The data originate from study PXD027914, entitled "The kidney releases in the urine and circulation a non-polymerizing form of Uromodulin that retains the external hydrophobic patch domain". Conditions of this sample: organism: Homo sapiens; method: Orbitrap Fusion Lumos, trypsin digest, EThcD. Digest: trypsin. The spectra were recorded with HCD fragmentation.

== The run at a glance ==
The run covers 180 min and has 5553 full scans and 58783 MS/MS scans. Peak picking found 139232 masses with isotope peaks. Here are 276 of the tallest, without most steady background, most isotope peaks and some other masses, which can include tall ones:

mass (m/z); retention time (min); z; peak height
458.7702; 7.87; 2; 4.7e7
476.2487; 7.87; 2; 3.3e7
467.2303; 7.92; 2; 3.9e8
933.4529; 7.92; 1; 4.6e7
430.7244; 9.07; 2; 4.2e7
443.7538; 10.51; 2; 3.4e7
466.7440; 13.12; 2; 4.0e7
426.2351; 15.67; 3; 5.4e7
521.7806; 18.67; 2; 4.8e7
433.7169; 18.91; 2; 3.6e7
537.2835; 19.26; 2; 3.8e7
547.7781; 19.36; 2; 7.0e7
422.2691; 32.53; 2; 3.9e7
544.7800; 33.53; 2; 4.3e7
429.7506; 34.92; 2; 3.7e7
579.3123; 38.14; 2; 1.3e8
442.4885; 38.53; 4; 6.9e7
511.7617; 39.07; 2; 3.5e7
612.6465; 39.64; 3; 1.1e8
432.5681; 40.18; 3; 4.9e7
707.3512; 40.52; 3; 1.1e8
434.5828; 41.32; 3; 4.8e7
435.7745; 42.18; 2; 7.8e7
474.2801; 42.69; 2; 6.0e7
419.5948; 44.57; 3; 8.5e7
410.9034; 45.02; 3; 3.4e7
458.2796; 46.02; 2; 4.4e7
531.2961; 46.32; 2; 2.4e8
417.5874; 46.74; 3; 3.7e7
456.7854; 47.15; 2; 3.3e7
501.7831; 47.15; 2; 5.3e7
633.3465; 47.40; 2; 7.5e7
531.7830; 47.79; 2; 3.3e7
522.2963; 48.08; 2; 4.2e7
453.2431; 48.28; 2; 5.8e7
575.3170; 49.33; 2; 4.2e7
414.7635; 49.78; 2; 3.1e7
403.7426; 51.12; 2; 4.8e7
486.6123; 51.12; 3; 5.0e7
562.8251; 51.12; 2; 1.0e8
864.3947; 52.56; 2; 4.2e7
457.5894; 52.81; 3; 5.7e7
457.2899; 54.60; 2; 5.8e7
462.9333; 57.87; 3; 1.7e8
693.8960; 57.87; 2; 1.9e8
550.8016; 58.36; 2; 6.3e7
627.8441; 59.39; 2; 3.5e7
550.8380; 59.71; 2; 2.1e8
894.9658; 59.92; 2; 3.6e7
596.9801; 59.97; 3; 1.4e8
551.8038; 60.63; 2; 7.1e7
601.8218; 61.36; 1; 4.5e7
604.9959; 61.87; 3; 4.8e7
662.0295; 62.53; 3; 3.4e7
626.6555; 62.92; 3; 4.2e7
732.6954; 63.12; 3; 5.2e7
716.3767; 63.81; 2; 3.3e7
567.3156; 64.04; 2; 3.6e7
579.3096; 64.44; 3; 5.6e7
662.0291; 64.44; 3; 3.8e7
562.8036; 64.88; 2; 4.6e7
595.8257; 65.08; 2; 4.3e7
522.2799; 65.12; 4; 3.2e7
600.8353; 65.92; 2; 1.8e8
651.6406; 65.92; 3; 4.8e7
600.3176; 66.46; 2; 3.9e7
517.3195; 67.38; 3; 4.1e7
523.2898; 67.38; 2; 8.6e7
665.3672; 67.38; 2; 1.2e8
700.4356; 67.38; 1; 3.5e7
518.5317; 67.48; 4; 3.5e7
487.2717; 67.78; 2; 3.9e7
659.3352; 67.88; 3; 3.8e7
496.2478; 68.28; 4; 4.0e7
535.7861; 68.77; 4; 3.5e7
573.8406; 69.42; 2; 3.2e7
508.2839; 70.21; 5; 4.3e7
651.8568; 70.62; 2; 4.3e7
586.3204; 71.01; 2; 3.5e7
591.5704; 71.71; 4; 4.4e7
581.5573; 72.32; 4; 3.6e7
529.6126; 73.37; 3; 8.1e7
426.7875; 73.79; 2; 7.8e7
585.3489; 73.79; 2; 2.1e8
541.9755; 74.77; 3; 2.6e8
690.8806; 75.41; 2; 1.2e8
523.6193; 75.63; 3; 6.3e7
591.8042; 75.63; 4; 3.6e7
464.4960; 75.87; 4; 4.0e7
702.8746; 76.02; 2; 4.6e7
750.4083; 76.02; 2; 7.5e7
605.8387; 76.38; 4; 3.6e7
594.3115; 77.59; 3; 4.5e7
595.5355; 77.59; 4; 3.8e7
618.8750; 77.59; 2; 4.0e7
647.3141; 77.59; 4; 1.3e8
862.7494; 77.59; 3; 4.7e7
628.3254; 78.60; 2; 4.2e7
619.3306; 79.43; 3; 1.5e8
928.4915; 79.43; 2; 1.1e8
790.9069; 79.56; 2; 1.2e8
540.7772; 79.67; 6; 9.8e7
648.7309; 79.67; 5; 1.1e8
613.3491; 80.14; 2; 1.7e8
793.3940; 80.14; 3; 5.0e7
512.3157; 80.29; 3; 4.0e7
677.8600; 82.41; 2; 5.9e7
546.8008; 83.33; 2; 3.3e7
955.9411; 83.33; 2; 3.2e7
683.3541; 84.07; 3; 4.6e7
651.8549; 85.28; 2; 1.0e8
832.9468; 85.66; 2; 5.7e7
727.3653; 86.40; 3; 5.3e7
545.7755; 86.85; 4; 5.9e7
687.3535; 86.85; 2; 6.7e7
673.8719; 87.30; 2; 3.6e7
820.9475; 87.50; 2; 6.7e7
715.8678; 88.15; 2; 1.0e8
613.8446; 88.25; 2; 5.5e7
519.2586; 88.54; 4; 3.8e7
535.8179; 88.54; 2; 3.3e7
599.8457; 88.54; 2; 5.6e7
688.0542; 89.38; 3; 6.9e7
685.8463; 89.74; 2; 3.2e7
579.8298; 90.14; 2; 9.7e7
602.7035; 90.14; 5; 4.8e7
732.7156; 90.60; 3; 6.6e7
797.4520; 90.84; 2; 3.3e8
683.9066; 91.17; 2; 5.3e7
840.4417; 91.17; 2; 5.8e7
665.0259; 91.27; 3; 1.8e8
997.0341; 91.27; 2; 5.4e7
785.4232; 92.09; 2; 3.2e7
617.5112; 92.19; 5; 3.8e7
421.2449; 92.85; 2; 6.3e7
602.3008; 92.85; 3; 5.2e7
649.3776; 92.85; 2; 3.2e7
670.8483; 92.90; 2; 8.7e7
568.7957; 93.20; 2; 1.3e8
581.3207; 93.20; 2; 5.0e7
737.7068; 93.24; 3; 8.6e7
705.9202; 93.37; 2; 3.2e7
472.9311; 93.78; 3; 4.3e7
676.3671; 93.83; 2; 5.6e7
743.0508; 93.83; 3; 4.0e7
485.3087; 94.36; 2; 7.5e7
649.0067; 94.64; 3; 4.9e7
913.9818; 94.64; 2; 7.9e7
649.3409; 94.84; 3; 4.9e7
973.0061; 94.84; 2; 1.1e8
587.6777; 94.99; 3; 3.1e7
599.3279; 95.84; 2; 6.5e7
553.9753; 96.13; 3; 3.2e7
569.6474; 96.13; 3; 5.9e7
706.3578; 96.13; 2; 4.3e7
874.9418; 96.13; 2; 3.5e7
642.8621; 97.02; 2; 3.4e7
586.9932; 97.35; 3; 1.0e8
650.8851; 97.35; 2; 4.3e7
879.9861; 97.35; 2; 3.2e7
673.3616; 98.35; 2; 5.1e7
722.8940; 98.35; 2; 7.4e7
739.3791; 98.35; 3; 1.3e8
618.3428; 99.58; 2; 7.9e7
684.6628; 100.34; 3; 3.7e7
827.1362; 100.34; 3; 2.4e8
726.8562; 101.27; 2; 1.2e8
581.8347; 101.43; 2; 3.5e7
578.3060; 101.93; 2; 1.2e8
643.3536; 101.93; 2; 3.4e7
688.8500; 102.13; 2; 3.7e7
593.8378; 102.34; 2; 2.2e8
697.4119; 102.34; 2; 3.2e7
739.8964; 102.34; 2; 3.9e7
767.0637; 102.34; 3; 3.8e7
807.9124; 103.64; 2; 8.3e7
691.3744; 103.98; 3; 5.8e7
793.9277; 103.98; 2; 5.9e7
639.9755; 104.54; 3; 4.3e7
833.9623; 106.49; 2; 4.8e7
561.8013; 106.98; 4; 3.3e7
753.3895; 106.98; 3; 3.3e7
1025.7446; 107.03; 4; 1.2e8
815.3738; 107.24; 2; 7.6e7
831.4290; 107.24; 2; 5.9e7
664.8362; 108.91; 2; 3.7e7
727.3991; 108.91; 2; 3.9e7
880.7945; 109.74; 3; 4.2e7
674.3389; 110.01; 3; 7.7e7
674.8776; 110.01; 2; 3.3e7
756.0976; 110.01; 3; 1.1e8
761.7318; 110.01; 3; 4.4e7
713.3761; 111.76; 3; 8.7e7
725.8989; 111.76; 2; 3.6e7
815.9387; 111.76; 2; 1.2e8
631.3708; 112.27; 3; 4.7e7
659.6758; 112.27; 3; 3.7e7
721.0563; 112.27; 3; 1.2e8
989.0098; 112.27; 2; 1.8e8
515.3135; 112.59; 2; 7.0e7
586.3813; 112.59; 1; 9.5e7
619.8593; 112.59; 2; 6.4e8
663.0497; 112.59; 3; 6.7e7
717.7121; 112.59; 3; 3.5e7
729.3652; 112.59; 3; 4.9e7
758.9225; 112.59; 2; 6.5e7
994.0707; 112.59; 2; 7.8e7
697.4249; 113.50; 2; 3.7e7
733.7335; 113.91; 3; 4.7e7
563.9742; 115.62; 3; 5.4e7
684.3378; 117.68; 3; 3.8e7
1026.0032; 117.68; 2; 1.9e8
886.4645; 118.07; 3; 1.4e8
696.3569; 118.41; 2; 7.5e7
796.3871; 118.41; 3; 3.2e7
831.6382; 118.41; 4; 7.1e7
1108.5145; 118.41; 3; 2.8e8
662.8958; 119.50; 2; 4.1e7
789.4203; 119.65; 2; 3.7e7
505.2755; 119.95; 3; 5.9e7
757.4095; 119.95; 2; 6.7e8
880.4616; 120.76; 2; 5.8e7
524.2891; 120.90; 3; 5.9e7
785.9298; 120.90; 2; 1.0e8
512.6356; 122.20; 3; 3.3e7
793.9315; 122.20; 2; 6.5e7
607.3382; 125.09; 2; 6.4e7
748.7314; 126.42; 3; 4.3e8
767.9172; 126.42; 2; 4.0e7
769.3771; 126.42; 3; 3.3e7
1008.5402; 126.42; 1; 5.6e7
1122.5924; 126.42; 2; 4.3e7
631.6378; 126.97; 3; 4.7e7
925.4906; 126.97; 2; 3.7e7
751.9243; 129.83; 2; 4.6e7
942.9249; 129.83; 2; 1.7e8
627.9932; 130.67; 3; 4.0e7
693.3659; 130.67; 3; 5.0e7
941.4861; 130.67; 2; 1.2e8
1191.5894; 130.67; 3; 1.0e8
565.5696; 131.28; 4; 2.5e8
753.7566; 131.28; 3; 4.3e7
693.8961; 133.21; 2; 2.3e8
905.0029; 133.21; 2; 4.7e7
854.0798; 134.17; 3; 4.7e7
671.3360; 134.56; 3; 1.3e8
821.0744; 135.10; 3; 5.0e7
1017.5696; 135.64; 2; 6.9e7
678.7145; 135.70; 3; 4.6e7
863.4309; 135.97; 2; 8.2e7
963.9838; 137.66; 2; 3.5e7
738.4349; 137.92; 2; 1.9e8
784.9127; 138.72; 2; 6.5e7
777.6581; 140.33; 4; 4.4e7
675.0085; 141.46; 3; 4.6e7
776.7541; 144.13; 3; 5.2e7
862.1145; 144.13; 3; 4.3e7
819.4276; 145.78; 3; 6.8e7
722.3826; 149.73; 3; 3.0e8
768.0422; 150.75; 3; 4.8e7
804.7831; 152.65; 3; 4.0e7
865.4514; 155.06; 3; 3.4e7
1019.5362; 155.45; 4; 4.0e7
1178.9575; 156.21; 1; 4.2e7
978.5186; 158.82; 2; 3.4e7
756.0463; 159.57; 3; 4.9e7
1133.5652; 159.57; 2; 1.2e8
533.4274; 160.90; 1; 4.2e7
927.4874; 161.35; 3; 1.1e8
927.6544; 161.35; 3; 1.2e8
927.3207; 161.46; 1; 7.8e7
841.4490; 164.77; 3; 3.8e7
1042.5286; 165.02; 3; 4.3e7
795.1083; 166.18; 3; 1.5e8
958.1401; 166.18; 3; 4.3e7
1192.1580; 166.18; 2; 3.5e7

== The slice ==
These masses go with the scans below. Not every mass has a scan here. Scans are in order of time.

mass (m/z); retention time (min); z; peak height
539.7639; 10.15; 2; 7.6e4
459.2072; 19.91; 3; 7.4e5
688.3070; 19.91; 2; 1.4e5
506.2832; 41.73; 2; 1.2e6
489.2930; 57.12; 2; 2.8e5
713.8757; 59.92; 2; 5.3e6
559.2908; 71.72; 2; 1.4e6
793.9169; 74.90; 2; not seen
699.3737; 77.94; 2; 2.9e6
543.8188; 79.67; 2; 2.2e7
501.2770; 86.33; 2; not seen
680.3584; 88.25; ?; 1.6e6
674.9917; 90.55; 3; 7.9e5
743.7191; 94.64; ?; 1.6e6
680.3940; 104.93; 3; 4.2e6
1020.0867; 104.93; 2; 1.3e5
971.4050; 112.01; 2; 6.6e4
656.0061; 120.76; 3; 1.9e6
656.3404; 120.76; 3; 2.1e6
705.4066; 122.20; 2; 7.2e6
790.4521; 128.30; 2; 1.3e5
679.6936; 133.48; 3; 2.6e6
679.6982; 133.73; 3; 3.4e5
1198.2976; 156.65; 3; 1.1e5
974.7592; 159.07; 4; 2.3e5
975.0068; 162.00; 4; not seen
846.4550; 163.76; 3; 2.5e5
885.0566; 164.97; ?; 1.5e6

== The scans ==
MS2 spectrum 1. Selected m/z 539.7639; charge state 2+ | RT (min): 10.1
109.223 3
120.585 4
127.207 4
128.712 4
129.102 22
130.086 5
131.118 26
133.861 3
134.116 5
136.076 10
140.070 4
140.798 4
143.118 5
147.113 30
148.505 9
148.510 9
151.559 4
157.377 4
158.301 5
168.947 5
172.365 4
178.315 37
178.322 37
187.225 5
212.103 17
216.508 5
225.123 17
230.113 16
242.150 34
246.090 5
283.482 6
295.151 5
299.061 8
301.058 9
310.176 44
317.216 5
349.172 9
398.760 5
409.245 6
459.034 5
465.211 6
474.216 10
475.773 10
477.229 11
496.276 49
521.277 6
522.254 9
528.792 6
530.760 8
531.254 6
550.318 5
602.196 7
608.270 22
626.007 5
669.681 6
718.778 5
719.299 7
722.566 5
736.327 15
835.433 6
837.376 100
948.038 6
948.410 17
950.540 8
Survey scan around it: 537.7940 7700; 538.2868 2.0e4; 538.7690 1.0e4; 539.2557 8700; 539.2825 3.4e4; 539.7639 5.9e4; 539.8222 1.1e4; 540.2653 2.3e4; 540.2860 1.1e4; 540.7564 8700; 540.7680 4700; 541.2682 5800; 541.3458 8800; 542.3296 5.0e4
Interpretation: LQTQMQSDK
Conf.: secure, 99%
Peaks accounted for: 129.10: y1-H2O, 130.09: y1-NH3, 147.11: y1, 225.12: b2-NH3, 230.11: y4-H2O^2+, 242.15: b2, 349.17: y3, 474.22: y8-H2O^2+, 477.23: y4, 530.76: parent-H2O^2+, 531.25: parent-NH3^2+, 608.27: y5, 719.30: y6-NH3, 736.33: y6, 837.38: y7, 948.41: y8-NH3

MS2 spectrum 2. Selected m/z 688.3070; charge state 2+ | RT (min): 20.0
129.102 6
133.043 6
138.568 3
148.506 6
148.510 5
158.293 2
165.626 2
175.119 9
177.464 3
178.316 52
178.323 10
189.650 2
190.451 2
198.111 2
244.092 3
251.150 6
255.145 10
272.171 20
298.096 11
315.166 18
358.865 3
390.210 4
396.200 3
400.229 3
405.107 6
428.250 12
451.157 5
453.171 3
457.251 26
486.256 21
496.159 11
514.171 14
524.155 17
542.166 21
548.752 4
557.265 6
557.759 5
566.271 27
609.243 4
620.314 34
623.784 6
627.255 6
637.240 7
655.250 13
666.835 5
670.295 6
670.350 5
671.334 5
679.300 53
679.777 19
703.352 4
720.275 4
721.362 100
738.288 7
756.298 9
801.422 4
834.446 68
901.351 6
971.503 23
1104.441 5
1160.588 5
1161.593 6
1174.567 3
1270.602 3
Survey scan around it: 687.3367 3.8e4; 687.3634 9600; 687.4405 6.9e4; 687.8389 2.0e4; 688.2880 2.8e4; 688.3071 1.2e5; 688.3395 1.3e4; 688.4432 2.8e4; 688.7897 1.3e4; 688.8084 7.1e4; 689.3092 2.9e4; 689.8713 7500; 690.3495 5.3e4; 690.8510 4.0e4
Interpretation: EDC[+57.0215]HLTYGQPR
Conf.: secure, 99%
Peaks accounted for: 133.04: imm(C(cam)), 175.12: y1, 251.15: internal HL, 255.15: y2-NH3, 272.17: y2, 298.10: internal C[+57.0215]H, 400.23: y3, 405.11: b3, 457.25: y4, 486.26: y8^2+, 514.17: a4, 524.16: b4-H2O, 542.17: b4, 557.27: y9-H2O^2+, 557.76: y9-NH3^2+, 566.27: y9^2+, 620.31: y5, 623.78: y10^2+, 627.26: a5, 637.24: b5-H2O, 655.25: b5, 679.30: parent-H2O^2+, 703.35: y6-H2O, 721.36: y6, 738.29: b6-H2O, 756.30: b6, 834.45: y7, 901.35: b7-H2O, 971.50: y8, 1104.44: b9

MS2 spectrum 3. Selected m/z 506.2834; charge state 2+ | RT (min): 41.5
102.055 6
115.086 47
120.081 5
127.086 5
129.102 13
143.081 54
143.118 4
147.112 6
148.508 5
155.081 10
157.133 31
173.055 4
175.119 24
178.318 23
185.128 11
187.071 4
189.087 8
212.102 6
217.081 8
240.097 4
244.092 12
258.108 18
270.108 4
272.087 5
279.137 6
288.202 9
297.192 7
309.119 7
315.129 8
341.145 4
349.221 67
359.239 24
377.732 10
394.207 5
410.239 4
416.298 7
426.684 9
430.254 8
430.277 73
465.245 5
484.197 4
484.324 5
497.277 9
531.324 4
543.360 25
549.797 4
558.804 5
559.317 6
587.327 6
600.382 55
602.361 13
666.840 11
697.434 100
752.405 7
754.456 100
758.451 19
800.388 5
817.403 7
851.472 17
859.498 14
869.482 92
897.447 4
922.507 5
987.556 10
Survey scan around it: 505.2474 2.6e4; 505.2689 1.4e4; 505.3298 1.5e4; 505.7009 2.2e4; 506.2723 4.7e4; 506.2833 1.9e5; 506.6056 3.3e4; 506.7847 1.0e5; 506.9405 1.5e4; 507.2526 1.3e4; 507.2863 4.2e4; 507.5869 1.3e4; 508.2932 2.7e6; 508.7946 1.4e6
Interpretation: AADGPGLAAIR
Conf.: secure, 99%
Peaks accounted for: 115.09: a2, 127.09: internal GP-CO, 143.08: b2, 155.08: internal GP, 157.13: internal LA-CO, 173.06: internal DG, 175.12: y1, 185.13: internal LA, 187.07: internal AD, 212.10: internal GPG, 240.10: b3-H2O, 244.09: internal ADG, 258.11: b3, 270.11: internal DGP, 288.20: y2, 315.13: b4, 341.15: internal ADGP, 349.22: y7^2+, 359.24: y3, 377.73: y8^2+, 410.24: internal PGLAA, 430.28: y4, 497.28: parent-H2O^2+, 543.36: y5, 600.38: y6, 697.43: y7, 754.46: y8, 851.47: y9-H2O, 869.48: y9, 922.51: y10-H2O

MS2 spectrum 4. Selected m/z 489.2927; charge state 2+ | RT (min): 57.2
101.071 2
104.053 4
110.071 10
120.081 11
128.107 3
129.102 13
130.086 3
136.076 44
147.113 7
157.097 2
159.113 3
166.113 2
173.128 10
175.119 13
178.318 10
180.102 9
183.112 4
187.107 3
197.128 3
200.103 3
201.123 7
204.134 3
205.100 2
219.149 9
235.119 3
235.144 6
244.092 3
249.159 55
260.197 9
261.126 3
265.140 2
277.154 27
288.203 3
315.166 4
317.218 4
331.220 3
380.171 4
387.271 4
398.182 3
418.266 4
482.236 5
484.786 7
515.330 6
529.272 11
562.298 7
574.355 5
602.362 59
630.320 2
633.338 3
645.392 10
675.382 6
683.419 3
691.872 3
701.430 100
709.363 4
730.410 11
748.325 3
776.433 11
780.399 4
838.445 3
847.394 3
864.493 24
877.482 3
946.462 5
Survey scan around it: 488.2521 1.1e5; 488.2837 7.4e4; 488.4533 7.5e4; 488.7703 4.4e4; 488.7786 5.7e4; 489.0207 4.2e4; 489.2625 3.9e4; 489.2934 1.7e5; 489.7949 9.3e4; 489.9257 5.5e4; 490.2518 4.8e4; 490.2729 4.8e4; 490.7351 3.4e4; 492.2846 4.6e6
Interpretation: LYVSQVLR
Conf.: secure, 99%
Peaks accounted for: 101.07: imm(Q), 136.08: imm(Y), 159.11: internal VS-CO, 175.12: y1, 187.11: internal VS, 249.16: a2, 277.15: b2, 288.20: y2, 315.17: internal VSQ, 387.27: y3, 515.33: y4, 602.36: y5, 683.42: y6-H2O, 701.43: y6, 864.49: y7
Likely co-fragmented peptide: VTMAGVTIGK (2+, m/z 488.78): 147.11: y1, 201.12: b2, 204.13: y2, 317.22: y3, 418.27: y4, 574.36: y6, 645.39: y7, 776.43: y8, 877.48: y9

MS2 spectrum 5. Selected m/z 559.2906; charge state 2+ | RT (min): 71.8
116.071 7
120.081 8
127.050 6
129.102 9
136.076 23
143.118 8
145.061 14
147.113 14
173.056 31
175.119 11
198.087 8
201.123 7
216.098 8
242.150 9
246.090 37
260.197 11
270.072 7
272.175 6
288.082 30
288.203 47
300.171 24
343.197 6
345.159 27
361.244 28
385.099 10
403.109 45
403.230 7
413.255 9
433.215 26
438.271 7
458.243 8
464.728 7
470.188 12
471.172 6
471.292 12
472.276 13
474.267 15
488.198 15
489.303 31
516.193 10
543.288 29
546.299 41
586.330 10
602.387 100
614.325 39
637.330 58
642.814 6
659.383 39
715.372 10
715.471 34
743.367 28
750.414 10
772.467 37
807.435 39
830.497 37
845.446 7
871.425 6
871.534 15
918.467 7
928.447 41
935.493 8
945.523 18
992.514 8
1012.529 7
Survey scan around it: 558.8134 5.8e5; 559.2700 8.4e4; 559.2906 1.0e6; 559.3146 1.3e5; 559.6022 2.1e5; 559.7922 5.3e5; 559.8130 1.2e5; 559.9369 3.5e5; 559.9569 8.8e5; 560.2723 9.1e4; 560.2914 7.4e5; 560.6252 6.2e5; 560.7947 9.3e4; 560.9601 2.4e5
Interpretation: DGDDIIQTLK
Conf.: secure, 99%
Peaks accounted for: 129.10: y1-H2O, 145.06: a2, 147.11: y1, 173.06: b2, 260.20: y2, 270.07: b3-H2O, 288.08: b3, 343.20: internal IQT, 361.24: y3, 385.10: b4-H2O, 403.11: b4, 471.29: y4-H2O, 472.28: y4-NH3, 488.20: a5, 489.30: y4, 516.19: b5, 602.39: y5, 715.47: y6, 830.50: y7, 945.52: y8
Likely co-fragmented peptide: MNVLIIGSGGR (2+, m/z 558.81): 175.12: y1, 246.09: b2, 345.16: b3, 433.22: y5, 458.24: b4, 546.30: y6, 659.38: y7, 772.47: y8, 871.53: y9

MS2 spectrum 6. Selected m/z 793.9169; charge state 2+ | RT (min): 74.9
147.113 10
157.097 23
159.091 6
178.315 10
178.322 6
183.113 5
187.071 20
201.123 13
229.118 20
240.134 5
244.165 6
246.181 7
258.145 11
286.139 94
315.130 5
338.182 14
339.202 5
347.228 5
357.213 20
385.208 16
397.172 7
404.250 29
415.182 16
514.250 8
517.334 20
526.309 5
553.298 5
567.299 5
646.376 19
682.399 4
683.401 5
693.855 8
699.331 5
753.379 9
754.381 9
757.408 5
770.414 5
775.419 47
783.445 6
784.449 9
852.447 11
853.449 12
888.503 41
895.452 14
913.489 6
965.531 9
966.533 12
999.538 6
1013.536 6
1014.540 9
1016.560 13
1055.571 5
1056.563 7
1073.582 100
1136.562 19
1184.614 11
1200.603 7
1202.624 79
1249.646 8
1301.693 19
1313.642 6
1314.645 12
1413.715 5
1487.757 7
Interpretation: VGEVEGQIEEIGTVK
Conf.: secure, 99%
Peaks accounted for: 147.11: y1, 157.10: b2, 183.11: internal TV-H2O, 187.07: internal GE, 201.12: internal TV, 229.12: internal EV, 246.18: y2, 258.15: a3, 286.14: b3, 315.13: internal EGQ, 347.23: y3, 357.21: a4, 385.21: b4, 404.25: y4, 415.18: internal GEVE, 514.25: b5, 517.33: y5, 646.38: y6, 699.33: b7, 757.41: y7-H2O, 775.42: y7, 888.50: y8, 999.54: y9-NH3, 1016.56: y9, 1055.57: y10-H2O, 1056.56: y10-NH3, 1073.58: y10, 1184.61: y11-H2O, 1202.62: y11, 1301.69: y12, 1413.72: y13-NH3, 1487.76: y14

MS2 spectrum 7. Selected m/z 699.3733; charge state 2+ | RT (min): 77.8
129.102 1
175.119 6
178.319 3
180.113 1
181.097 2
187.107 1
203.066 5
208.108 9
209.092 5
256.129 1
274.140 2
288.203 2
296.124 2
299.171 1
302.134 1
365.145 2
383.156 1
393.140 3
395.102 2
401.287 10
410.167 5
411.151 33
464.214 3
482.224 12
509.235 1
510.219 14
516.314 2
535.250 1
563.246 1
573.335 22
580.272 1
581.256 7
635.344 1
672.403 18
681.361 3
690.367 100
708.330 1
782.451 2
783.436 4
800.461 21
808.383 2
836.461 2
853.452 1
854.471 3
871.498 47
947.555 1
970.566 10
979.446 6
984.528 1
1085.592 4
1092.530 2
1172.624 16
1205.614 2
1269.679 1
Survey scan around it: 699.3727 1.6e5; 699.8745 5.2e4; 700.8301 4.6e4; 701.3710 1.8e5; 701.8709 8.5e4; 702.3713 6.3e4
Interpretation: QPSDVAQVGDLIR
Conf.: secure, 99%
Peaks accounted for: 175.12: y1, 203.07: internal SD, 208.11: b2-H2O, 209.09: b2-NH3, 288.20: y2, 296.12: b3-NH3, 299.17: internal VAQ, 302.13: internal SDV, 401.29: y3, 410.17: b4-H2O, 411.15: b4-NH3, 509.24: b5-H2O, 510.22: b5-NH3, 516.31: y4, 573.34: y5, 580.27: b6-H2O, 581.26: b6-NH3, 635.34: y12^2+, 672.40: y6, 690.37: parent-H2O^2+, 708.33: b7-H2O, 782.45: y7-H2O, 783.44: y7-NH3, 800.46: y7, 808.38: b8-NH3, 854.47: y8-NH3, 871.50: y8, 970.57: y9, 979.45: b10-H2O, 1085.59: y10, 1092.53: b11-H2O, 1172.62: y11, 1205.61: b12-H2O, 1269.68: y12

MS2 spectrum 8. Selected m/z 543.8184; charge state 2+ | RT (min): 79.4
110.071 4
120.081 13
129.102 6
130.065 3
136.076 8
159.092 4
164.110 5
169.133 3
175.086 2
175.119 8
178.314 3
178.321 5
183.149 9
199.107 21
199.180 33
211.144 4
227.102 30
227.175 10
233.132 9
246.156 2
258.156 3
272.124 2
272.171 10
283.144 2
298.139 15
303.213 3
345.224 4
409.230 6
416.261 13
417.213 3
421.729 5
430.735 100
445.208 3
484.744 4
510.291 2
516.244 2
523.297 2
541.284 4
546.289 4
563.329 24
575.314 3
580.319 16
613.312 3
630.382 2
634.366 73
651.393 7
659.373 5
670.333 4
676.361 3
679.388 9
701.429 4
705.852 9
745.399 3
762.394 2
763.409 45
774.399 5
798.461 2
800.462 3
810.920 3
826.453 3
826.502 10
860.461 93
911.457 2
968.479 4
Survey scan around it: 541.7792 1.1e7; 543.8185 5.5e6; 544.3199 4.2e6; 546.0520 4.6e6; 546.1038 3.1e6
Interpretation: LLPEAFAVAR
Conf.: secure, 99%
Peaks accounted for: 120.08: imm(F), 175.12: y1, 183.15: internal LP-CO, 199.11: internal PE-CO, 199.18: a2, 211.14: internal LP, 227.10: internal PE, 227.18: b2, 246.16: y2, 298.14: internal PEA, 345.22: y3, 416.26: y4, 421.73: y8-H2O^2+, 430.74: y8^2+, 445.21: internal PEAF, 516.24: internal PEAFA, 563.33: y5, 634.37: y6, 745.40: y7-H2O, 763.41: y7, 860.46: y8

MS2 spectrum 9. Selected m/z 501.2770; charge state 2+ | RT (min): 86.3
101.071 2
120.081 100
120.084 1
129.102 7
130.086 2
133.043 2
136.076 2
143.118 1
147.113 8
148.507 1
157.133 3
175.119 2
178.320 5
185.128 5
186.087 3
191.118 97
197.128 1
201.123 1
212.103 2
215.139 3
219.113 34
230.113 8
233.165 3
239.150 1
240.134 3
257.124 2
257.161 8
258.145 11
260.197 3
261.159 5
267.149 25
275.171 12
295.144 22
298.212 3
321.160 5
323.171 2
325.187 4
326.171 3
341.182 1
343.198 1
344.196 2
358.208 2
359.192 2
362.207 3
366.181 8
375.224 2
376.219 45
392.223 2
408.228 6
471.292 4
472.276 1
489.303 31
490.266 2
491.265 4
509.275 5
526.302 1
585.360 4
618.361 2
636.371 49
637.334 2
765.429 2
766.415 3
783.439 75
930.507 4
Interpretation: AFFFITQK
Conf.: secure, 99%
Peaks accounted for: 101.07: imm(Q), 120.08: imm(F), 129.10: y1-H2O, 130.09: y1-NH3, 147.11: y1, 191.12: a2, 197.13: internal IT-H2O, 212.10: internal TQ-H2O, 215.14: internal IT, 219.11: b2, 230.11: internal TQ, 233.17: internal FI-CO, 257.16: y2-H2O, 258.15: y2-NH3, 261.16: internal FI, 267.15: internal FF-CO, 275.17: y2, 295.14: internal FF, 325.19: internal ITQ-H2O, 343.20: internal ITQ, 344.20: internal FIT-H2O, 358.21: y3-H2O, 359.19: y3-NH3, 362.21: internal FIT, 366.18: b3, 376.22: y3, 392.22: y6^2+, 408.23: internal FFI, 471.29: y4-H2O, 472.28: y4-NH3, 489.30: y4, 490.27: internal FITQ, 509.28: internal FFIT, 618.36: y5-H2O, 636.37: y5, 765.43: y6-H2O, 766.42: y6-NH3, 783.44: y6, 930.51: y7

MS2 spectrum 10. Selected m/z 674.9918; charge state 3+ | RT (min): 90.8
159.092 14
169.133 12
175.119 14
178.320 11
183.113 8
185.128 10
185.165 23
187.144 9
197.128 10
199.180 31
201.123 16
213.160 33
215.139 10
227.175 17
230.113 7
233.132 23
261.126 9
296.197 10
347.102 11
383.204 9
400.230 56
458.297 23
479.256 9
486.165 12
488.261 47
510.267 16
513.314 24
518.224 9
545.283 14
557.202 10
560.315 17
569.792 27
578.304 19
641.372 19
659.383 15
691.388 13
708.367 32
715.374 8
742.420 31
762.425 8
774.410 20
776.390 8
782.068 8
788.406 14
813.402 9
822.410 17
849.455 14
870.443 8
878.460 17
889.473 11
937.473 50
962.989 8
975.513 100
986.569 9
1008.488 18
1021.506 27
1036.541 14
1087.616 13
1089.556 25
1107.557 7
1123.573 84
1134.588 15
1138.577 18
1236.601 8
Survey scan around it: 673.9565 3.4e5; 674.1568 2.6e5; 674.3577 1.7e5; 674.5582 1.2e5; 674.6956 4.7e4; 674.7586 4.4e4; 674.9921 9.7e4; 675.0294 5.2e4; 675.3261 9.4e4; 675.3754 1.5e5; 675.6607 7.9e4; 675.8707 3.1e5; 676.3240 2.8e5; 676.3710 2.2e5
Interpretation: EVC[+57.0215]DAVIEVWNPTPEHK
Conf.: probable, 90%
Peaks accounted for: 159.09: imm(W), 201.12: a2, 486.17: b4-H2O, 510.27: y4, 545.28: y9-H2O^2+, 557.20: b5-H2O, 708.37: y6, 822.41: y7, 1008.49: y8, 1089.56: y9-H2O, 1107.56: y9, 1236.60: y10
Likely co-fragmented peptide: LTLGDSALGGAAFR (2+, m/z 674.87): 175.12: y1, 215.14: b2, 578.30: y6, 691.39: y7, 762.43: y8, 849.46: y9, 1021.51: y11, 1134.59: y12

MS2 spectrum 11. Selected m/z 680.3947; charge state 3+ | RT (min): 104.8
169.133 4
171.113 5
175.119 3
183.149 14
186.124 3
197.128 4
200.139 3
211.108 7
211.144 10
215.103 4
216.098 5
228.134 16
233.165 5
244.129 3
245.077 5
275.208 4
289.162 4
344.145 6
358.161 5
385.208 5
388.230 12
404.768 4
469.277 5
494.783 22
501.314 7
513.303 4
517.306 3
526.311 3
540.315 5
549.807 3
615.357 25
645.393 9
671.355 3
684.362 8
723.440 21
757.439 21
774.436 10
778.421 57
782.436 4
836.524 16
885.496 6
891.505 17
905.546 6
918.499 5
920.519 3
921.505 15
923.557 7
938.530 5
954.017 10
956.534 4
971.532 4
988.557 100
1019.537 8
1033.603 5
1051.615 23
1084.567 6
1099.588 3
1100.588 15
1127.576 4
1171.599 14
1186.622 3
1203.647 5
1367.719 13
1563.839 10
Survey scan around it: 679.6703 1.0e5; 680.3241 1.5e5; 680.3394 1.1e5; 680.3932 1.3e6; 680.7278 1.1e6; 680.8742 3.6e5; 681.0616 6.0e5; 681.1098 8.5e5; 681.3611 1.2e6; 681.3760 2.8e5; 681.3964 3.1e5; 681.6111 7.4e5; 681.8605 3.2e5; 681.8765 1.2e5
Interpretation: LGVDKPIISQPLYNIVNR
Conf.: secure, 99%
Peaks accounted for: 171.11: b2, 175.12: y1, 183.15: internal PI-CO, 211.14: internal PI, 215.10: internal VD, 216.10: internal SQ, 244.13: internal DK, 289.16: y2, 385.21: b4, 388.23: y3, 494.78: y8^2+, 501.31: y4, 513.30: b5, 517.31: b10-H2O^2+, 526.31: b10^2+, 615.36: y5, 723.44: b7, 778.42: y6, 836.52: b8, 885.50: y15^2+, 891.51: y7, 905.55: b9-H2O, 923.56: b9, 971.53: y8-NH3, 988.56: y8, 1033.60: b10-H2O, 1051.62: b10, 1099.59: y9-NH3, 1186.62: y10-NH3, 1203.65: y10
Likely co-fragmented peptide: VQVDELMASGKPVPVSYFEGDVVKK (4+, m/z 681.11): 228.13: b2, 275.21: y2, 645.39: y6, 774.44: y7, 921.51: y8, 1084.57: y9, 1171.60: y10, 1367.72: y12, 1563.84: y14

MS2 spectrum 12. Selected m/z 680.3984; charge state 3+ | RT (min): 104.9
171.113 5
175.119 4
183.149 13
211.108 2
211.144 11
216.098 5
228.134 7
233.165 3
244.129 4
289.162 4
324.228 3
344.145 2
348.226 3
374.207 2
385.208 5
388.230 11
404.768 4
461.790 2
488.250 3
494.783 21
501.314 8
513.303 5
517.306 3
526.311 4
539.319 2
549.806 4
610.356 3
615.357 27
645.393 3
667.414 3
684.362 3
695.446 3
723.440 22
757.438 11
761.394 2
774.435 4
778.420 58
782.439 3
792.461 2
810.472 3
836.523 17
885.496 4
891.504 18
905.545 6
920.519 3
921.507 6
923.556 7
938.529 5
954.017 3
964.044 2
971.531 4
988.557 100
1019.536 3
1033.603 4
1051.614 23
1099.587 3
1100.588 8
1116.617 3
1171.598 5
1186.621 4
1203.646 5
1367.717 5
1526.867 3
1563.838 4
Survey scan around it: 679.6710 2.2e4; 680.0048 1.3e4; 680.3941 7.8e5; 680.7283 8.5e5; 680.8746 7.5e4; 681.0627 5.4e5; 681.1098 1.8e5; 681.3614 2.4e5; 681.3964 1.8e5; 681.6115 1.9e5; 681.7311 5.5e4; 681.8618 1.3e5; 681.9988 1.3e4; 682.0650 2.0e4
Same precursor as scan 11 and at about the same time. Shared peaks include scan 11's y4, y5, y6, y7, y8, y8^2+, y10 and y15^2+.
Interpretation: LGVDKPIISQPLYNIVNR
Conf.: probable, 90%
Peaks accounted for: 171.11: b2, 175.12: y1, 183.15: internal PI-CO, 211.14: internal PI, 216.10: internal SQ, 228.13: internal NI, 244.13: internal DK, 289.16: y2, 324.23: internal PII, 374.21: internal PLY, 385.21: b4, 388.23: y3, 488.25: internal PLYN, 494.78: y8^2+, 501.31: y4, 513.30: b5, 517.31: b10-H2O^2+, 526.31: b10^2+, 539.32: internal PIISQ, 610.36: b6, 615.36: y5, 695.45: a7, 723.44: b7, 761.39: y6-NH3, 778.42: y6, 836.52: b8, 885.50: y15^2+, 891.50: y7, 905.55: b9-H2O, 923.56: b9, 971.53: y8-NH3, 988.56: y8, 1033.60: b10-H2O, 1051.61: b10, 1099.59: y9-NH3, 1116.62: y9, 1186.62: y10-NH3, 1203.65: y10, 1526.87: y13

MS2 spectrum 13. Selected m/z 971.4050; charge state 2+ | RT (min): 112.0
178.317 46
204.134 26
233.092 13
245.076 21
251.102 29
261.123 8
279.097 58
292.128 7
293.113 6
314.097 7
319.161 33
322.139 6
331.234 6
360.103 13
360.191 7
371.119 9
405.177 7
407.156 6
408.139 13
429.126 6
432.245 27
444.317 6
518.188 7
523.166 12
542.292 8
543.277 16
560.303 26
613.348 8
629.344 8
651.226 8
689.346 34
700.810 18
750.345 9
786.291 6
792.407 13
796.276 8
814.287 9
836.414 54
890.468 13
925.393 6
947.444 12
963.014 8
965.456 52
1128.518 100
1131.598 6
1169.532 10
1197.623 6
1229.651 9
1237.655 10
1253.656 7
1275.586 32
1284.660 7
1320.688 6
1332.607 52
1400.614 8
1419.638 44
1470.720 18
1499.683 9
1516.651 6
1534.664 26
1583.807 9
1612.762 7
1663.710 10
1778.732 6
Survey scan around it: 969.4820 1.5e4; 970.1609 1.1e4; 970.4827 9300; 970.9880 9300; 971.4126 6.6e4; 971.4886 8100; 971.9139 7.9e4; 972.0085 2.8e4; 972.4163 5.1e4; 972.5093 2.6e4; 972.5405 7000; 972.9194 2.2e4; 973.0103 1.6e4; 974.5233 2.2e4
Interpretation: YDEDSGFYEFEQLDGK
Conf.: secure, 99%
Peaks accounted for: 204.13: y2, 245.08: internal DE, 251.10: a2, 279.10: b2, 292.13: internal SGF, 293.11: internal YE, 319.16: y3, 360.10: internal DED, 405.18: internal FEQ, 407.16: internal DSGF, 408.14: b3, 432.25: y4, 523.17: b4, 542.29: y5-H2O, 543.28: y5-NH3, 560.30: y5, 689.35: y6, 786.29: a7, 796.28: b7-H2O, 814.29: b7, 836.41: y7, 947.44: y8-H2O, 965.46: y8, 1128.52: y9, 1275.59: y10, 1332.61: y11, 1419.64: y12, 1516.65: y13-H2O, 1534.66: y13, 1663.71: y14, 1778.73: y15

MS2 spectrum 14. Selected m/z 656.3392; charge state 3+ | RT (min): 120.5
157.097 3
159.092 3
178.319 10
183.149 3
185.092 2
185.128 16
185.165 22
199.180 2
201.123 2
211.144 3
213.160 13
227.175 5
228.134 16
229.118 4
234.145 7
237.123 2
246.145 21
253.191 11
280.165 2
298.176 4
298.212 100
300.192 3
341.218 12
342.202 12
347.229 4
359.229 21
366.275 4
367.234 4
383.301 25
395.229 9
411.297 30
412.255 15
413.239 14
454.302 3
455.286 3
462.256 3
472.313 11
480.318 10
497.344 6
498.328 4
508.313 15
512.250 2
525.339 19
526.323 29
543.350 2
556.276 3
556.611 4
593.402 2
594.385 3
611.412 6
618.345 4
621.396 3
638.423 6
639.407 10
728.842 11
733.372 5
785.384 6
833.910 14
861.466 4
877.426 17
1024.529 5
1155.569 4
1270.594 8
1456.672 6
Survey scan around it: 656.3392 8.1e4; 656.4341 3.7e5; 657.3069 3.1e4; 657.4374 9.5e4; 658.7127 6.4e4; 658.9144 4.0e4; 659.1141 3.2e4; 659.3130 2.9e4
Interpretation: VLSPLWDMYKDGVDISK via the M+1 peak
Conf.: secure, 98%
Peaks accounted for: 159.09: imm(W), 185.17: a2, 213.16: b2, 234.15: y2, 280.17: internal LSP-H2O, 298.18: internal LSP, 300.19: b3, 347.23: y3, 462.26: y4, 512.25: internal PLWD, 556.28: y14^3+, 556.61: y14^3+ iso1, 618.35: y6, 728.84: y12^2+, 733.37: y7, 785.38: y13^2+, 833.91: y14^2+, 861.47: y8, 877.43: y15^2+, 1024.53: y9, 1155.57: y10, 1270.59: y11, 1456.67: y12

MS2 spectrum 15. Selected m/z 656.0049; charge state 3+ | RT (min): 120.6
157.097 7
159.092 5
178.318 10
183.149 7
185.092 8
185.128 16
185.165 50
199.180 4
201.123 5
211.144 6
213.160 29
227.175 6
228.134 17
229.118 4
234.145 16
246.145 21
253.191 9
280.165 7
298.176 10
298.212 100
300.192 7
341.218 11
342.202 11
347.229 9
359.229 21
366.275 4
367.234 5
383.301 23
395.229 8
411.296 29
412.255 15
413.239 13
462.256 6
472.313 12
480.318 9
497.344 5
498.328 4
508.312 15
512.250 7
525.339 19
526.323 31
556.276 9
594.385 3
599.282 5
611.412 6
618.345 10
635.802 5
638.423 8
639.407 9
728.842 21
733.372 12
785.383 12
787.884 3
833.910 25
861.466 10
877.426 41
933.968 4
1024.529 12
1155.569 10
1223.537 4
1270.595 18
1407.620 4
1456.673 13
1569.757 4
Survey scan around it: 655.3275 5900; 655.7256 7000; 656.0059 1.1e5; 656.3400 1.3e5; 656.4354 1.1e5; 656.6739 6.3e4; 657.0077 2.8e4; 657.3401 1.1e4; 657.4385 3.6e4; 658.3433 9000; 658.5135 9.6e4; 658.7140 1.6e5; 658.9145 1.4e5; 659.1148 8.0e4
Interpretation: VLSPLWDMYKDGVDISK
Conf.: secure, 98%
Peaks accounted for: 159.09: imm(W), 185.17: a2, 213.16: b2, 234.15: y2, 280.17: internal LSP-H2O, 298.18: internal LSP, 300.19: b3, 347.23: y3, 462.26: y4, 512.25: internal PLWD, 556.28: y14^3+, 618.35: y6, 635.80: y11^2+, 728.84: y12^2+, 733.37: y7, 785.38: y13^2+, 833.91: y14^2+, 861.47: y8, 877.43: y15^2+, 933.97: y16^2+, 1024.53: y9, 1155.57: y10, 1270.60: y11, 1456.67: y12, 1569.76: y13

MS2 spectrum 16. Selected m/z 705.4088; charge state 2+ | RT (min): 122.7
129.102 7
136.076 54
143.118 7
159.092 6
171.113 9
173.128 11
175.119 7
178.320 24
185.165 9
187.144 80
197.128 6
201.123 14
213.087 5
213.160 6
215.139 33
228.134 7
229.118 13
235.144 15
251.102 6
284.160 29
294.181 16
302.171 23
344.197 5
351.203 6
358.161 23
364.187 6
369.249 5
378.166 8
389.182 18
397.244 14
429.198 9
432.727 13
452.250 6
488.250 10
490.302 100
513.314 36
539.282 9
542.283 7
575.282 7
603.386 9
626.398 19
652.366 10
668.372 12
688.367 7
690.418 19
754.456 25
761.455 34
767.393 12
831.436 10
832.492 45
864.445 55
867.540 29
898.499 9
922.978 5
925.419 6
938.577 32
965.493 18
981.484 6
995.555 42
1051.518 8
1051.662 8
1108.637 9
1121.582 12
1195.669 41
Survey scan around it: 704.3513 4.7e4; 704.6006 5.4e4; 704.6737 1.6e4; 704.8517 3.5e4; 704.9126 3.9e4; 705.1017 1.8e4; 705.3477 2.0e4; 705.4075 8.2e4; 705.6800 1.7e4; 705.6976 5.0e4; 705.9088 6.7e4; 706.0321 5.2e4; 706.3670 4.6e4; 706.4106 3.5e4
Interpretation: TISLYAASIPVFK
Conf.: secure, 99%
Peaks accounted for: 129.10: y1-H2O, 136.08: imm(Y), 173.13: internal IS-CO, 187.14: a2, 197.13: b2-H2O, 201.12: internal IS, 215.14: b2, 284.16: b3-H2O, 294.18: y2, 302.17: b3, 344.20: internal PVF, 364.19: internal SLY, 397.24: b4-H2O, 490.30: y4, 603.39: y5, 690.42: y6, 761.46: y7, 832.49: y8, 995.56: y9, 1108.64: y10, 1195.67: y11
Likely co-fragmented peptide: VALGGAQAYYGVTPDLSTFGK (3+, m/z 705.70): 171.11: b2, 351.20: y3, 452.25: y4, 539.28: y5, 652.37: y6, 668.37: b8, 767.39: y7, 831.44: b9, 864.45: y8, 965.49: y9, 1051.52: b11, 1121.58: y11

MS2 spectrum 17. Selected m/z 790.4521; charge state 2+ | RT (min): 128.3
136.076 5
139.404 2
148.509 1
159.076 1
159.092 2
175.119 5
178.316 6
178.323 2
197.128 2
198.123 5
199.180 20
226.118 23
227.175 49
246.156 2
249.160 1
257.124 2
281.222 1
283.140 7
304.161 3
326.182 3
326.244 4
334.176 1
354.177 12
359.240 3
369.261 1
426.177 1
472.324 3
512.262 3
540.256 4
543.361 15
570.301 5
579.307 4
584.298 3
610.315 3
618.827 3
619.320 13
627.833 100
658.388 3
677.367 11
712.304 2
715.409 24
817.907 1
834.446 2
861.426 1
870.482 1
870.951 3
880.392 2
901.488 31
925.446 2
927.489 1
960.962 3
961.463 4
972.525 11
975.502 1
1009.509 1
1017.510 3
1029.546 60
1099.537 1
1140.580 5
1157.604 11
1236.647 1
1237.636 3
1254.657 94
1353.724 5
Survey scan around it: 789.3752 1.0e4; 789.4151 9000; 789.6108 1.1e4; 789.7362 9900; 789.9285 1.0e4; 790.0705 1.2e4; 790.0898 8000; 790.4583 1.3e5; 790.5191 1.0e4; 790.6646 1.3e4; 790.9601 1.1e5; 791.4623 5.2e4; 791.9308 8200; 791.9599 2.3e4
Interpretation: LLVPQGAWGDALLAR
Conf.: secure, 99%
Peaks accounted for: 159.09: imm(W), 175.12: y1, 197.13: internal VP, 198.12: internal PQ-CO, 199.18: a2, 226.12: internal PQ, 227.18: b2, 246.16: y2, 257.12: internal QGA, 283.14: internal PQG, 326.24: b3, 354.18: internal PQGA, 359.24: y3, 472.32: y4, 540.26: internal PQGAW, 543.36: y5, 570.30: y11-H2O^2+, 579.31: y11^2+, 618.83: y12-H2O^2+, 619.32: y12-NH3^2+, 627.83: y12^2+, 658.39: y6, 677.37: y13^2+, 715.41: y7, 901.49: y8, 972.53: y9, 1029.55: y10, 1140.58: y11-NH3, 1157.60: y11, 1236.65: y12-H2O, 1237.64: y12-NH3, 1254.66: y12, 1353.72: y13

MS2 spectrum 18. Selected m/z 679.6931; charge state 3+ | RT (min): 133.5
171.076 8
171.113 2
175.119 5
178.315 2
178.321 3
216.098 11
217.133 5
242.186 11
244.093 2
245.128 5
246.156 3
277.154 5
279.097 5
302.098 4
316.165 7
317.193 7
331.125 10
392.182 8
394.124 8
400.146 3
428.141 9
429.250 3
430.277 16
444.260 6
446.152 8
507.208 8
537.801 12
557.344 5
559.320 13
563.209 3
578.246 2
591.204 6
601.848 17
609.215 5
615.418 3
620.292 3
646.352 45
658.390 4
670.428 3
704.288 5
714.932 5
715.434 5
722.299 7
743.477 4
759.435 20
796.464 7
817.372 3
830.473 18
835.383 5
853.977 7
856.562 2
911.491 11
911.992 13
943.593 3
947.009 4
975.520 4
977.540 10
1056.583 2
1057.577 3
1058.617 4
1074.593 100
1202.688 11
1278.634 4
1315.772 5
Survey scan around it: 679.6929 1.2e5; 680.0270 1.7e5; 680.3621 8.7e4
Interpretation: SGADDYLLKPFALSELAAR
Conf.: favoured, 75%
Alternative assignments: SGADDYLIKPFALSELAAR (outside chance, 25%)
Mass alone cannot separate the I and L versions.
Peaks accounted for, taking the likeliest candidate: 175.12: y1, 216.10: b3, 217.13: internal PF-CO, 242.19: internal LK, 244.09: internal GAD, 245.13: internal PF, 246.16: y2, 277.15: internal YL, 279.10: internal DY, 302.10: internal ADD, 316.17: internal PFA, 317.19: y3, 331.13: b4, 392.18: internal DYL, 394.12: internal DDY, 428.14: b5-H2O, 429.25: internal PFAL, 430.28: y4, 444.26: internal KPFA, 446.15: b5, 507.21: internal DDYL, 537.80: y10^2+, 559.32: y5, 591.20: b6-H2O, 601.85: y11^2+, 609.22: b6, 646.35: y6, 658.39: y12^2+, 704.29: b7-H2O, 714.93: y13^2+, 715.43: y13^2+ iso1, 722.30: b7, 759.44: y7, 796.46: y14^2+, 817.37: b8-H2O, 830.47: y8, 835.38: b8, 853.98: y15^2+, 911.49: y16^2+, 911.99: y16^2+ iso1, 947.01: y17^2+, 975.52: y18^2+, 977.54: y9, 1056.58: y10-H2O, 1057.58: y10-NH3, 1074.59: y10, 1202.69: y11, 1278.63: b12, 1315.77: y12

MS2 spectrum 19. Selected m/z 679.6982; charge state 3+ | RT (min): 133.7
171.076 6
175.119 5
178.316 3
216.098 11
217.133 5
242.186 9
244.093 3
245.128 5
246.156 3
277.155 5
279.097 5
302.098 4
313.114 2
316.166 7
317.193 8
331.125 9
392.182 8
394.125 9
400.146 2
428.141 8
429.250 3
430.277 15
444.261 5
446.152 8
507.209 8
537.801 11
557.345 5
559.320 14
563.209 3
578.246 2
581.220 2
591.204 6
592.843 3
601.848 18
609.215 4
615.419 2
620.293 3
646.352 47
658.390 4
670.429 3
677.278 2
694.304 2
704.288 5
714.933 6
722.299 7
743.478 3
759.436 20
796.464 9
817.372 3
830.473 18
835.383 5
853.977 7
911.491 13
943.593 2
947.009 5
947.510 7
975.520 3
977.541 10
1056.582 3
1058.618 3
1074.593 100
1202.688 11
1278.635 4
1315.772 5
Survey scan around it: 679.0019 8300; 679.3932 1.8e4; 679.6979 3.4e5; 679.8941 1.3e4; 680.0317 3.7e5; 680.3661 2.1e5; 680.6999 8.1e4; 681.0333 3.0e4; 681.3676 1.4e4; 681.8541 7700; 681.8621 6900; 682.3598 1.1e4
Interpretation: SGADDYLLKPFALSELAAR
Conf.: favoured, 65%
Alternative assignments: SGADDYLIKPFALSELAAR (outside chance, 25%)
Mass alone cannot separate the I and L versions.
Peaks accounted for, taking the likeliest candidate: 175.12: y1, 216.10: b3, 217.13: internal PF-CO, 242.19: internal LK, 244.09: internal GAD, 245.13: internal PF, 246.16: y2, 277.16: internal YL, 279.10: internal DY, 302.10: internal ADD, 313.11: b4-H2O, 316.17: internal PFA, 317.19: y3, 331.13: b4, 392.18: internal DYL, 394.13: internal DDY, 428.14: b5-H2O, 429.25: internal PFAL, 430.28: y4, 444.26: internal KPFA, 446.15: b5, 507.21: internal DDYL, 537.80: y10^2+, 559.32: y5, 581.22: a6, 591.20: b6-H2O, 592.84: y11-H2O^2+, 601.85: y11^2+, 609.22: b6, 646.35: y6, 658.39: y12^2+, 694.30: a7, 704.29: b7-H2O, 714.93: y13^2+, 722.30: b7, 759.44: y7, 796.46: y14^2+, 817.37: b8-H2O, 830.47: y8, 835.38: b8, 853.98: y15^2+, 911.49: y16^2+, 947.01: y17^2+, 947.51: y17^2+ iso1, 975.52: y18^2+, 977.54: y9, 1056.58: y10-H2O, 1074.59: y10, 1202.69: y11, 1278.64: b12, 1315.77: y12

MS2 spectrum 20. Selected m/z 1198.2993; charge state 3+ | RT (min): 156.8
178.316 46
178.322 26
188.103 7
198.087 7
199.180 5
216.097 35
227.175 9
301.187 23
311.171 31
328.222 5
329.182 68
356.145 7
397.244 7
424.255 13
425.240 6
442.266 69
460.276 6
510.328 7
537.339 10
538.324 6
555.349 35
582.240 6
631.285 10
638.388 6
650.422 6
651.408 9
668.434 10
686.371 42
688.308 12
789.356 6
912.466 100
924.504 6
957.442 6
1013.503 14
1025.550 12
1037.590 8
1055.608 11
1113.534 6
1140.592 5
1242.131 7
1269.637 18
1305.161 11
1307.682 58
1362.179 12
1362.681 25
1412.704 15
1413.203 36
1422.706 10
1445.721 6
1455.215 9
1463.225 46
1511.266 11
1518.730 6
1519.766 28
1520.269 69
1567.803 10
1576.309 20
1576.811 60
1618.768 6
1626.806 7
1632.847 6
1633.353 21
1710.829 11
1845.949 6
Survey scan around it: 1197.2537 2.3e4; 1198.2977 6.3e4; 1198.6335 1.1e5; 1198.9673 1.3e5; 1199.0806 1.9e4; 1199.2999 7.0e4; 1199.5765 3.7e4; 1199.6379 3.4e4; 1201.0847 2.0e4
Interpretation: NTLILLTTNAGTELISQVC[+57.0215]KDPANIPEPEEIAK
Conf.: secure, 99%
Peaks accounted for: 188.10: a2, 198.09: b2-H2O, 199.18: internal LI-CO, 216.10: b2, 227.18: internal LI, 301.19: a3, 311.17: b3-H2O, 328.22: internal TLI, 329.18: b3, 356.15: internal EPE, 424.26: b4-H2O, 425.24: b4-NH3, 442.27: b4, 460.28: y4, 537.34: b5-H2O, 538.32: b5-NH3, 555.35: b5, 582.24: internal PEPEE, 650.42: b6-H2O, 651.41: b6-NH3, 668.43: b6, 686.37: y6, 912.47: y8, 1025.55: y9, 1037.59: b10-H2O, 1055.61: b10, 1269.64: y23^2+, 1305.16: y24^2+, 1307.68: y12, 1362.18: y25^2+, 1362.68: y25^2+ iso1, 1412.70: y26^2+, 1413.20: y26^2+ iso1, 1422.71: y13, 1463.23: y27^2+, 1511.27: y28-NH3^2+, 1519.77: y28^2+, 1520.27: y28^2+ iso1, 1567.80: y29-NH3^2+, 1576.31: y29^2+, 1576.81: y29^2+ iso1, 1632.85: y30^2+, 1633.35: y30^2+ iso1, 1710.83: y15

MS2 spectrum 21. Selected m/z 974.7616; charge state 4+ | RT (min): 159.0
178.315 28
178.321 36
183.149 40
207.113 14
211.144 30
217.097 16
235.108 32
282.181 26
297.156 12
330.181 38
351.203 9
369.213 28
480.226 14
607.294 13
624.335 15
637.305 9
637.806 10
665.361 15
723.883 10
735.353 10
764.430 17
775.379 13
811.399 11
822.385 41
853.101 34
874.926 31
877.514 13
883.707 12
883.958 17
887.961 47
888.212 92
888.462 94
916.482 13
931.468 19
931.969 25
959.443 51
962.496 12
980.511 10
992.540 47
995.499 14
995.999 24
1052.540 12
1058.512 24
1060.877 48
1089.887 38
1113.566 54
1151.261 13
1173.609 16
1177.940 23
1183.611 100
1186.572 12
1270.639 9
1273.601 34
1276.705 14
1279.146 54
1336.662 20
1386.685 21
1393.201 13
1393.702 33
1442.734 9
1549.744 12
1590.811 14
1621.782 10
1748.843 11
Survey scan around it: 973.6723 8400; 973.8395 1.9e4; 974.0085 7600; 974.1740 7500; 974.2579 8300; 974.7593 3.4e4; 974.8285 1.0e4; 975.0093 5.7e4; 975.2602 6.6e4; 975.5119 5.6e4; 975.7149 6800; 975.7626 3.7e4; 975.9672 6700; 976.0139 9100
Interpretation: FSIPLASPAQVLDPDKNIQLGAAYLSQVHSQFNGNR
Conf.: secure, 99%
Peaks accounted for: 183.15: internal IP-CO, 207.11: a2, 211.14: internal IP, 217.10: b2-H2O, 235.11: b2, 282.18: internal PLA, 297.16: internal PAQ, 330.18: b3-H2O, 369.21: internal PLAS, 480.23: y8^2+, 607.29: y5, 624.34: internal PAQVLD, 637.31: y11^2+, 637.81: y11^2+ iso1, 735.35: y6, 775.38: y13^2+, 822.39: y7, 853.10: y23^3+, 874.93: y16^2+, 887.96: y33^4+, 888.21: y33^4+ iso1, 888.46: b17-H2O^2+, 931.47: y17^2+, 931.97: y17^2+ iso1, 959.44: y8, 995.50: y18^2+, 996.00: y18^2+ iso1, 1058.51: y9, 1060.88: y29^3+, 1089.89: y30^3+, 1113.57: y31^3+, 1151.26: y32^3+, 1183.61: y33^3+, 1186.57: y10, 1270.64: y23-NH3^2+, 1273.60: y11, 1279.15: y23^2+, 1336.66: y24^2+, 1386.69: y12, 1393.20: y25^2+, 1393.70: y25^2+ iso1, 1442.73: y26^2+, 1549.74: y13, 1590.81: y29^2+, 1748.84: y16

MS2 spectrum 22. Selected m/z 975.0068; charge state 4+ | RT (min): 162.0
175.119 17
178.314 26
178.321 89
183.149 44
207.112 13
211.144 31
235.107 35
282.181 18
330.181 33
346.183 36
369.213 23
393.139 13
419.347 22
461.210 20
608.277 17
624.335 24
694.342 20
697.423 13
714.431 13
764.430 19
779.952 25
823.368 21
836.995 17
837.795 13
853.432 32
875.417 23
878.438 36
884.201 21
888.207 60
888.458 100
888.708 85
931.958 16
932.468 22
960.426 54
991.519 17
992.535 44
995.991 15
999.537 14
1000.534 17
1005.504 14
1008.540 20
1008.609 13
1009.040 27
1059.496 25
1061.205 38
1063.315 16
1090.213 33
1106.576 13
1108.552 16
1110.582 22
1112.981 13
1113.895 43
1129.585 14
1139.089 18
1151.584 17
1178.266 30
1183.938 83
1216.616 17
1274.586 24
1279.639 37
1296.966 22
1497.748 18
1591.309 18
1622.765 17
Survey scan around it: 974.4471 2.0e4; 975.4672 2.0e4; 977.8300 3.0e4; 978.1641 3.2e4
Against scan 21, this peptide measures about 0.98 Da heavier. Recurring here: scan 21's b2. Moved by the same mass: scan 21's y5 to 608.28, y7 to 823.37, y8 to 960.43, y9 to 1059.50, y11 to 1274.59.
Interpretation: FSIPLASPAQVLDPDKNIQLGAAYLSQVHSQFN[+0.9840]GNR
Conf.: secure, 98%
Peaks accounted for: 175.12: y1, 183.15: internal IP-CO, 207.11: a2, 211.14: internal IP, 235.11: b2, 282.18: internal PLA, 330.18: b3-H2O, 346.18: y3, 369.21: internal PLAS, 461.21: y4, 608.28: y5, 624.34: internal PAQVLD, 694.34: y12^2+, 823.37: y7, 853.43: y23^3+, 875.42: y16^2+, 888.21: y33^4+, 888.46: y33^4+ iso1, 888.71: y33^4+ iso2, 931.96: y17^2+, 932.47: y17^2+ iso1, 960.43: y8, 995.99: y18^2+, 1009.04: b19-H2O^2+, 1059.50: y9, 1061.21: y29^3+, 1090.21: y30^3+, 1113.90: y31^3+, 1151.58: y32^3+, 1183.94: y33^3+, 1274.59: y11, 1279.64: y23^2+, 1591.31: y29^2+

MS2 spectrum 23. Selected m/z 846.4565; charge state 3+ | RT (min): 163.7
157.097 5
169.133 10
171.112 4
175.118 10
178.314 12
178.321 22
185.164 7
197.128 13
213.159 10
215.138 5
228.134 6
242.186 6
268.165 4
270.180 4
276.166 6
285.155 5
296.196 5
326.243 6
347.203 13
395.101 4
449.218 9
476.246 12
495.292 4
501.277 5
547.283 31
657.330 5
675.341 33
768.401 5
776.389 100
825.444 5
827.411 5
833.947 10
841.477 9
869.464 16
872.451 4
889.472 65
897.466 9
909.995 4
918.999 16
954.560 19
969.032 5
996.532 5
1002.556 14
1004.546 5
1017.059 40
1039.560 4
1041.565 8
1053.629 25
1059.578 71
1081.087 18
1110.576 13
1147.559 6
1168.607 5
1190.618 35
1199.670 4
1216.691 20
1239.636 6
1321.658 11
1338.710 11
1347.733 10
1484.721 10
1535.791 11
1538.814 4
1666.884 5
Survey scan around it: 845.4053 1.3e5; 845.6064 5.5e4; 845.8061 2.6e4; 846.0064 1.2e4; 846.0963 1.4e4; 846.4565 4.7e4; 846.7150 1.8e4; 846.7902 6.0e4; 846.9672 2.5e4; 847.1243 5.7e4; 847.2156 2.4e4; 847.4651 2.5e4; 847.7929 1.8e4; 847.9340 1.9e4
Interpretation: IKIVTDNGIVYMMGLLTQAEATR
Conf.: secure, 99%
Peaks accounted for: 169.13: b3-H2O^2+, 171.11: internal GI, 175.12: y1, 197.13: internal LT-H2O, 215.14: internal LT, 242.19: b2, 270.18: internal GIV, 276.17: y2, 285.16: internal NGI, 347.20: y3, 476.25: y4, 547.28: y5, 657.33: y6-H2O, 675.34: y6, 768.40: b14^2+, 776.39: y7, 841.48: b8, 872.45: y8-NH3, 889.47: y8, 954.56: b9, 1002.56: y9, 1041.57: y10-H2O, 1053.63: b10, 1059.58: y10, 1190.62: y11, 1199.67: b11-NH3, 1216.69: b11, 1321.66: y12, 1347.73: b12, 1484.72: y13, 1535.79: b14
Likely co-fragmented peptide: VLLVANGDDVNIGAPVVAGATVVAEVISQGRHDK (4+, m/z 846.71): 213.16: b2, 326.24: b3, 827.41: y7, 897.47: b9, 996.53: b10, 1039.56: y9, 1110.58: b11, 1168.61: y10, 1239.64: y11, 1338.71: y12, 1666.88: y16

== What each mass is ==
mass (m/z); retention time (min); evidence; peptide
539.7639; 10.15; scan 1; LQTQMQSDK
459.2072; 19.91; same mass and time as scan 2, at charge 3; EDC[+57.0215]HLTYGQPR
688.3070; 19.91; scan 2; EDC[+57.0215]HLTYGQPR
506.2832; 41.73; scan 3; AADGPGLAAIR
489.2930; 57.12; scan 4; LYVSQVLR
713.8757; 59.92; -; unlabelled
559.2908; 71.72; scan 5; DGDDIIQTLK
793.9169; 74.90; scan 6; VGEVEGQIEEIGTVK
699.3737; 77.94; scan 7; QPSDVAQVGDLIR
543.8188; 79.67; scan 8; LLPEAFAVAR
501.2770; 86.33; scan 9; AFFFITQK
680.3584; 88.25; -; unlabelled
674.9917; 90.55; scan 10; EVC[+57.0215]DAVIEVWNPTPEHK
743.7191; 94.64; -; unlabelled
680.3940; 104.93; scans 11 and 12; LGVDKPIISQPLYNIVNR
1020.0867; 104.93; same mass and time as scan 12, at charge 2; LGVDKPIISQPLYNIVNR
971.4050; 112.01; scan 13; YDEDSGFYEFEQLDGK
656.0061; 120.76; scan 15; VLSPLWDMYKDGVDISK
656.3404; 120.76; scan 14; VLSPLWDMYKDGVDISK via the M+1 peak
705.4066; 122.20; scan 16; TISLYAASIPVFK
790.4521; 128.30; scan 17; LLVPQGAWGDALLAR
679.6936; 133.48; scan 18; SGADDYLLKPFALSELAAR (I or L uncertain)
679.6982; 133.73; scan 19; SGADDYLLKPFALSELAAR (I or L uncertain)
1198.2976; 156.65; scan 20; NTLILLTTNAGTELISQVC[+57.0215]KDPANIPEPEEIAK
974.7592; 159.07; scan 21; FSIPLASPAQVLDPDKNIQLGAAYLSQVHSQFNGNR
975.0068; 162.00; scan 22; FSIPLASPAQVLDPDKNIQLGAAYLSQVHSQFN[+0.9840]GNR
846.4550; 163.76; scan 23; IKIVTDNGIVYMMGLLTQAEATR
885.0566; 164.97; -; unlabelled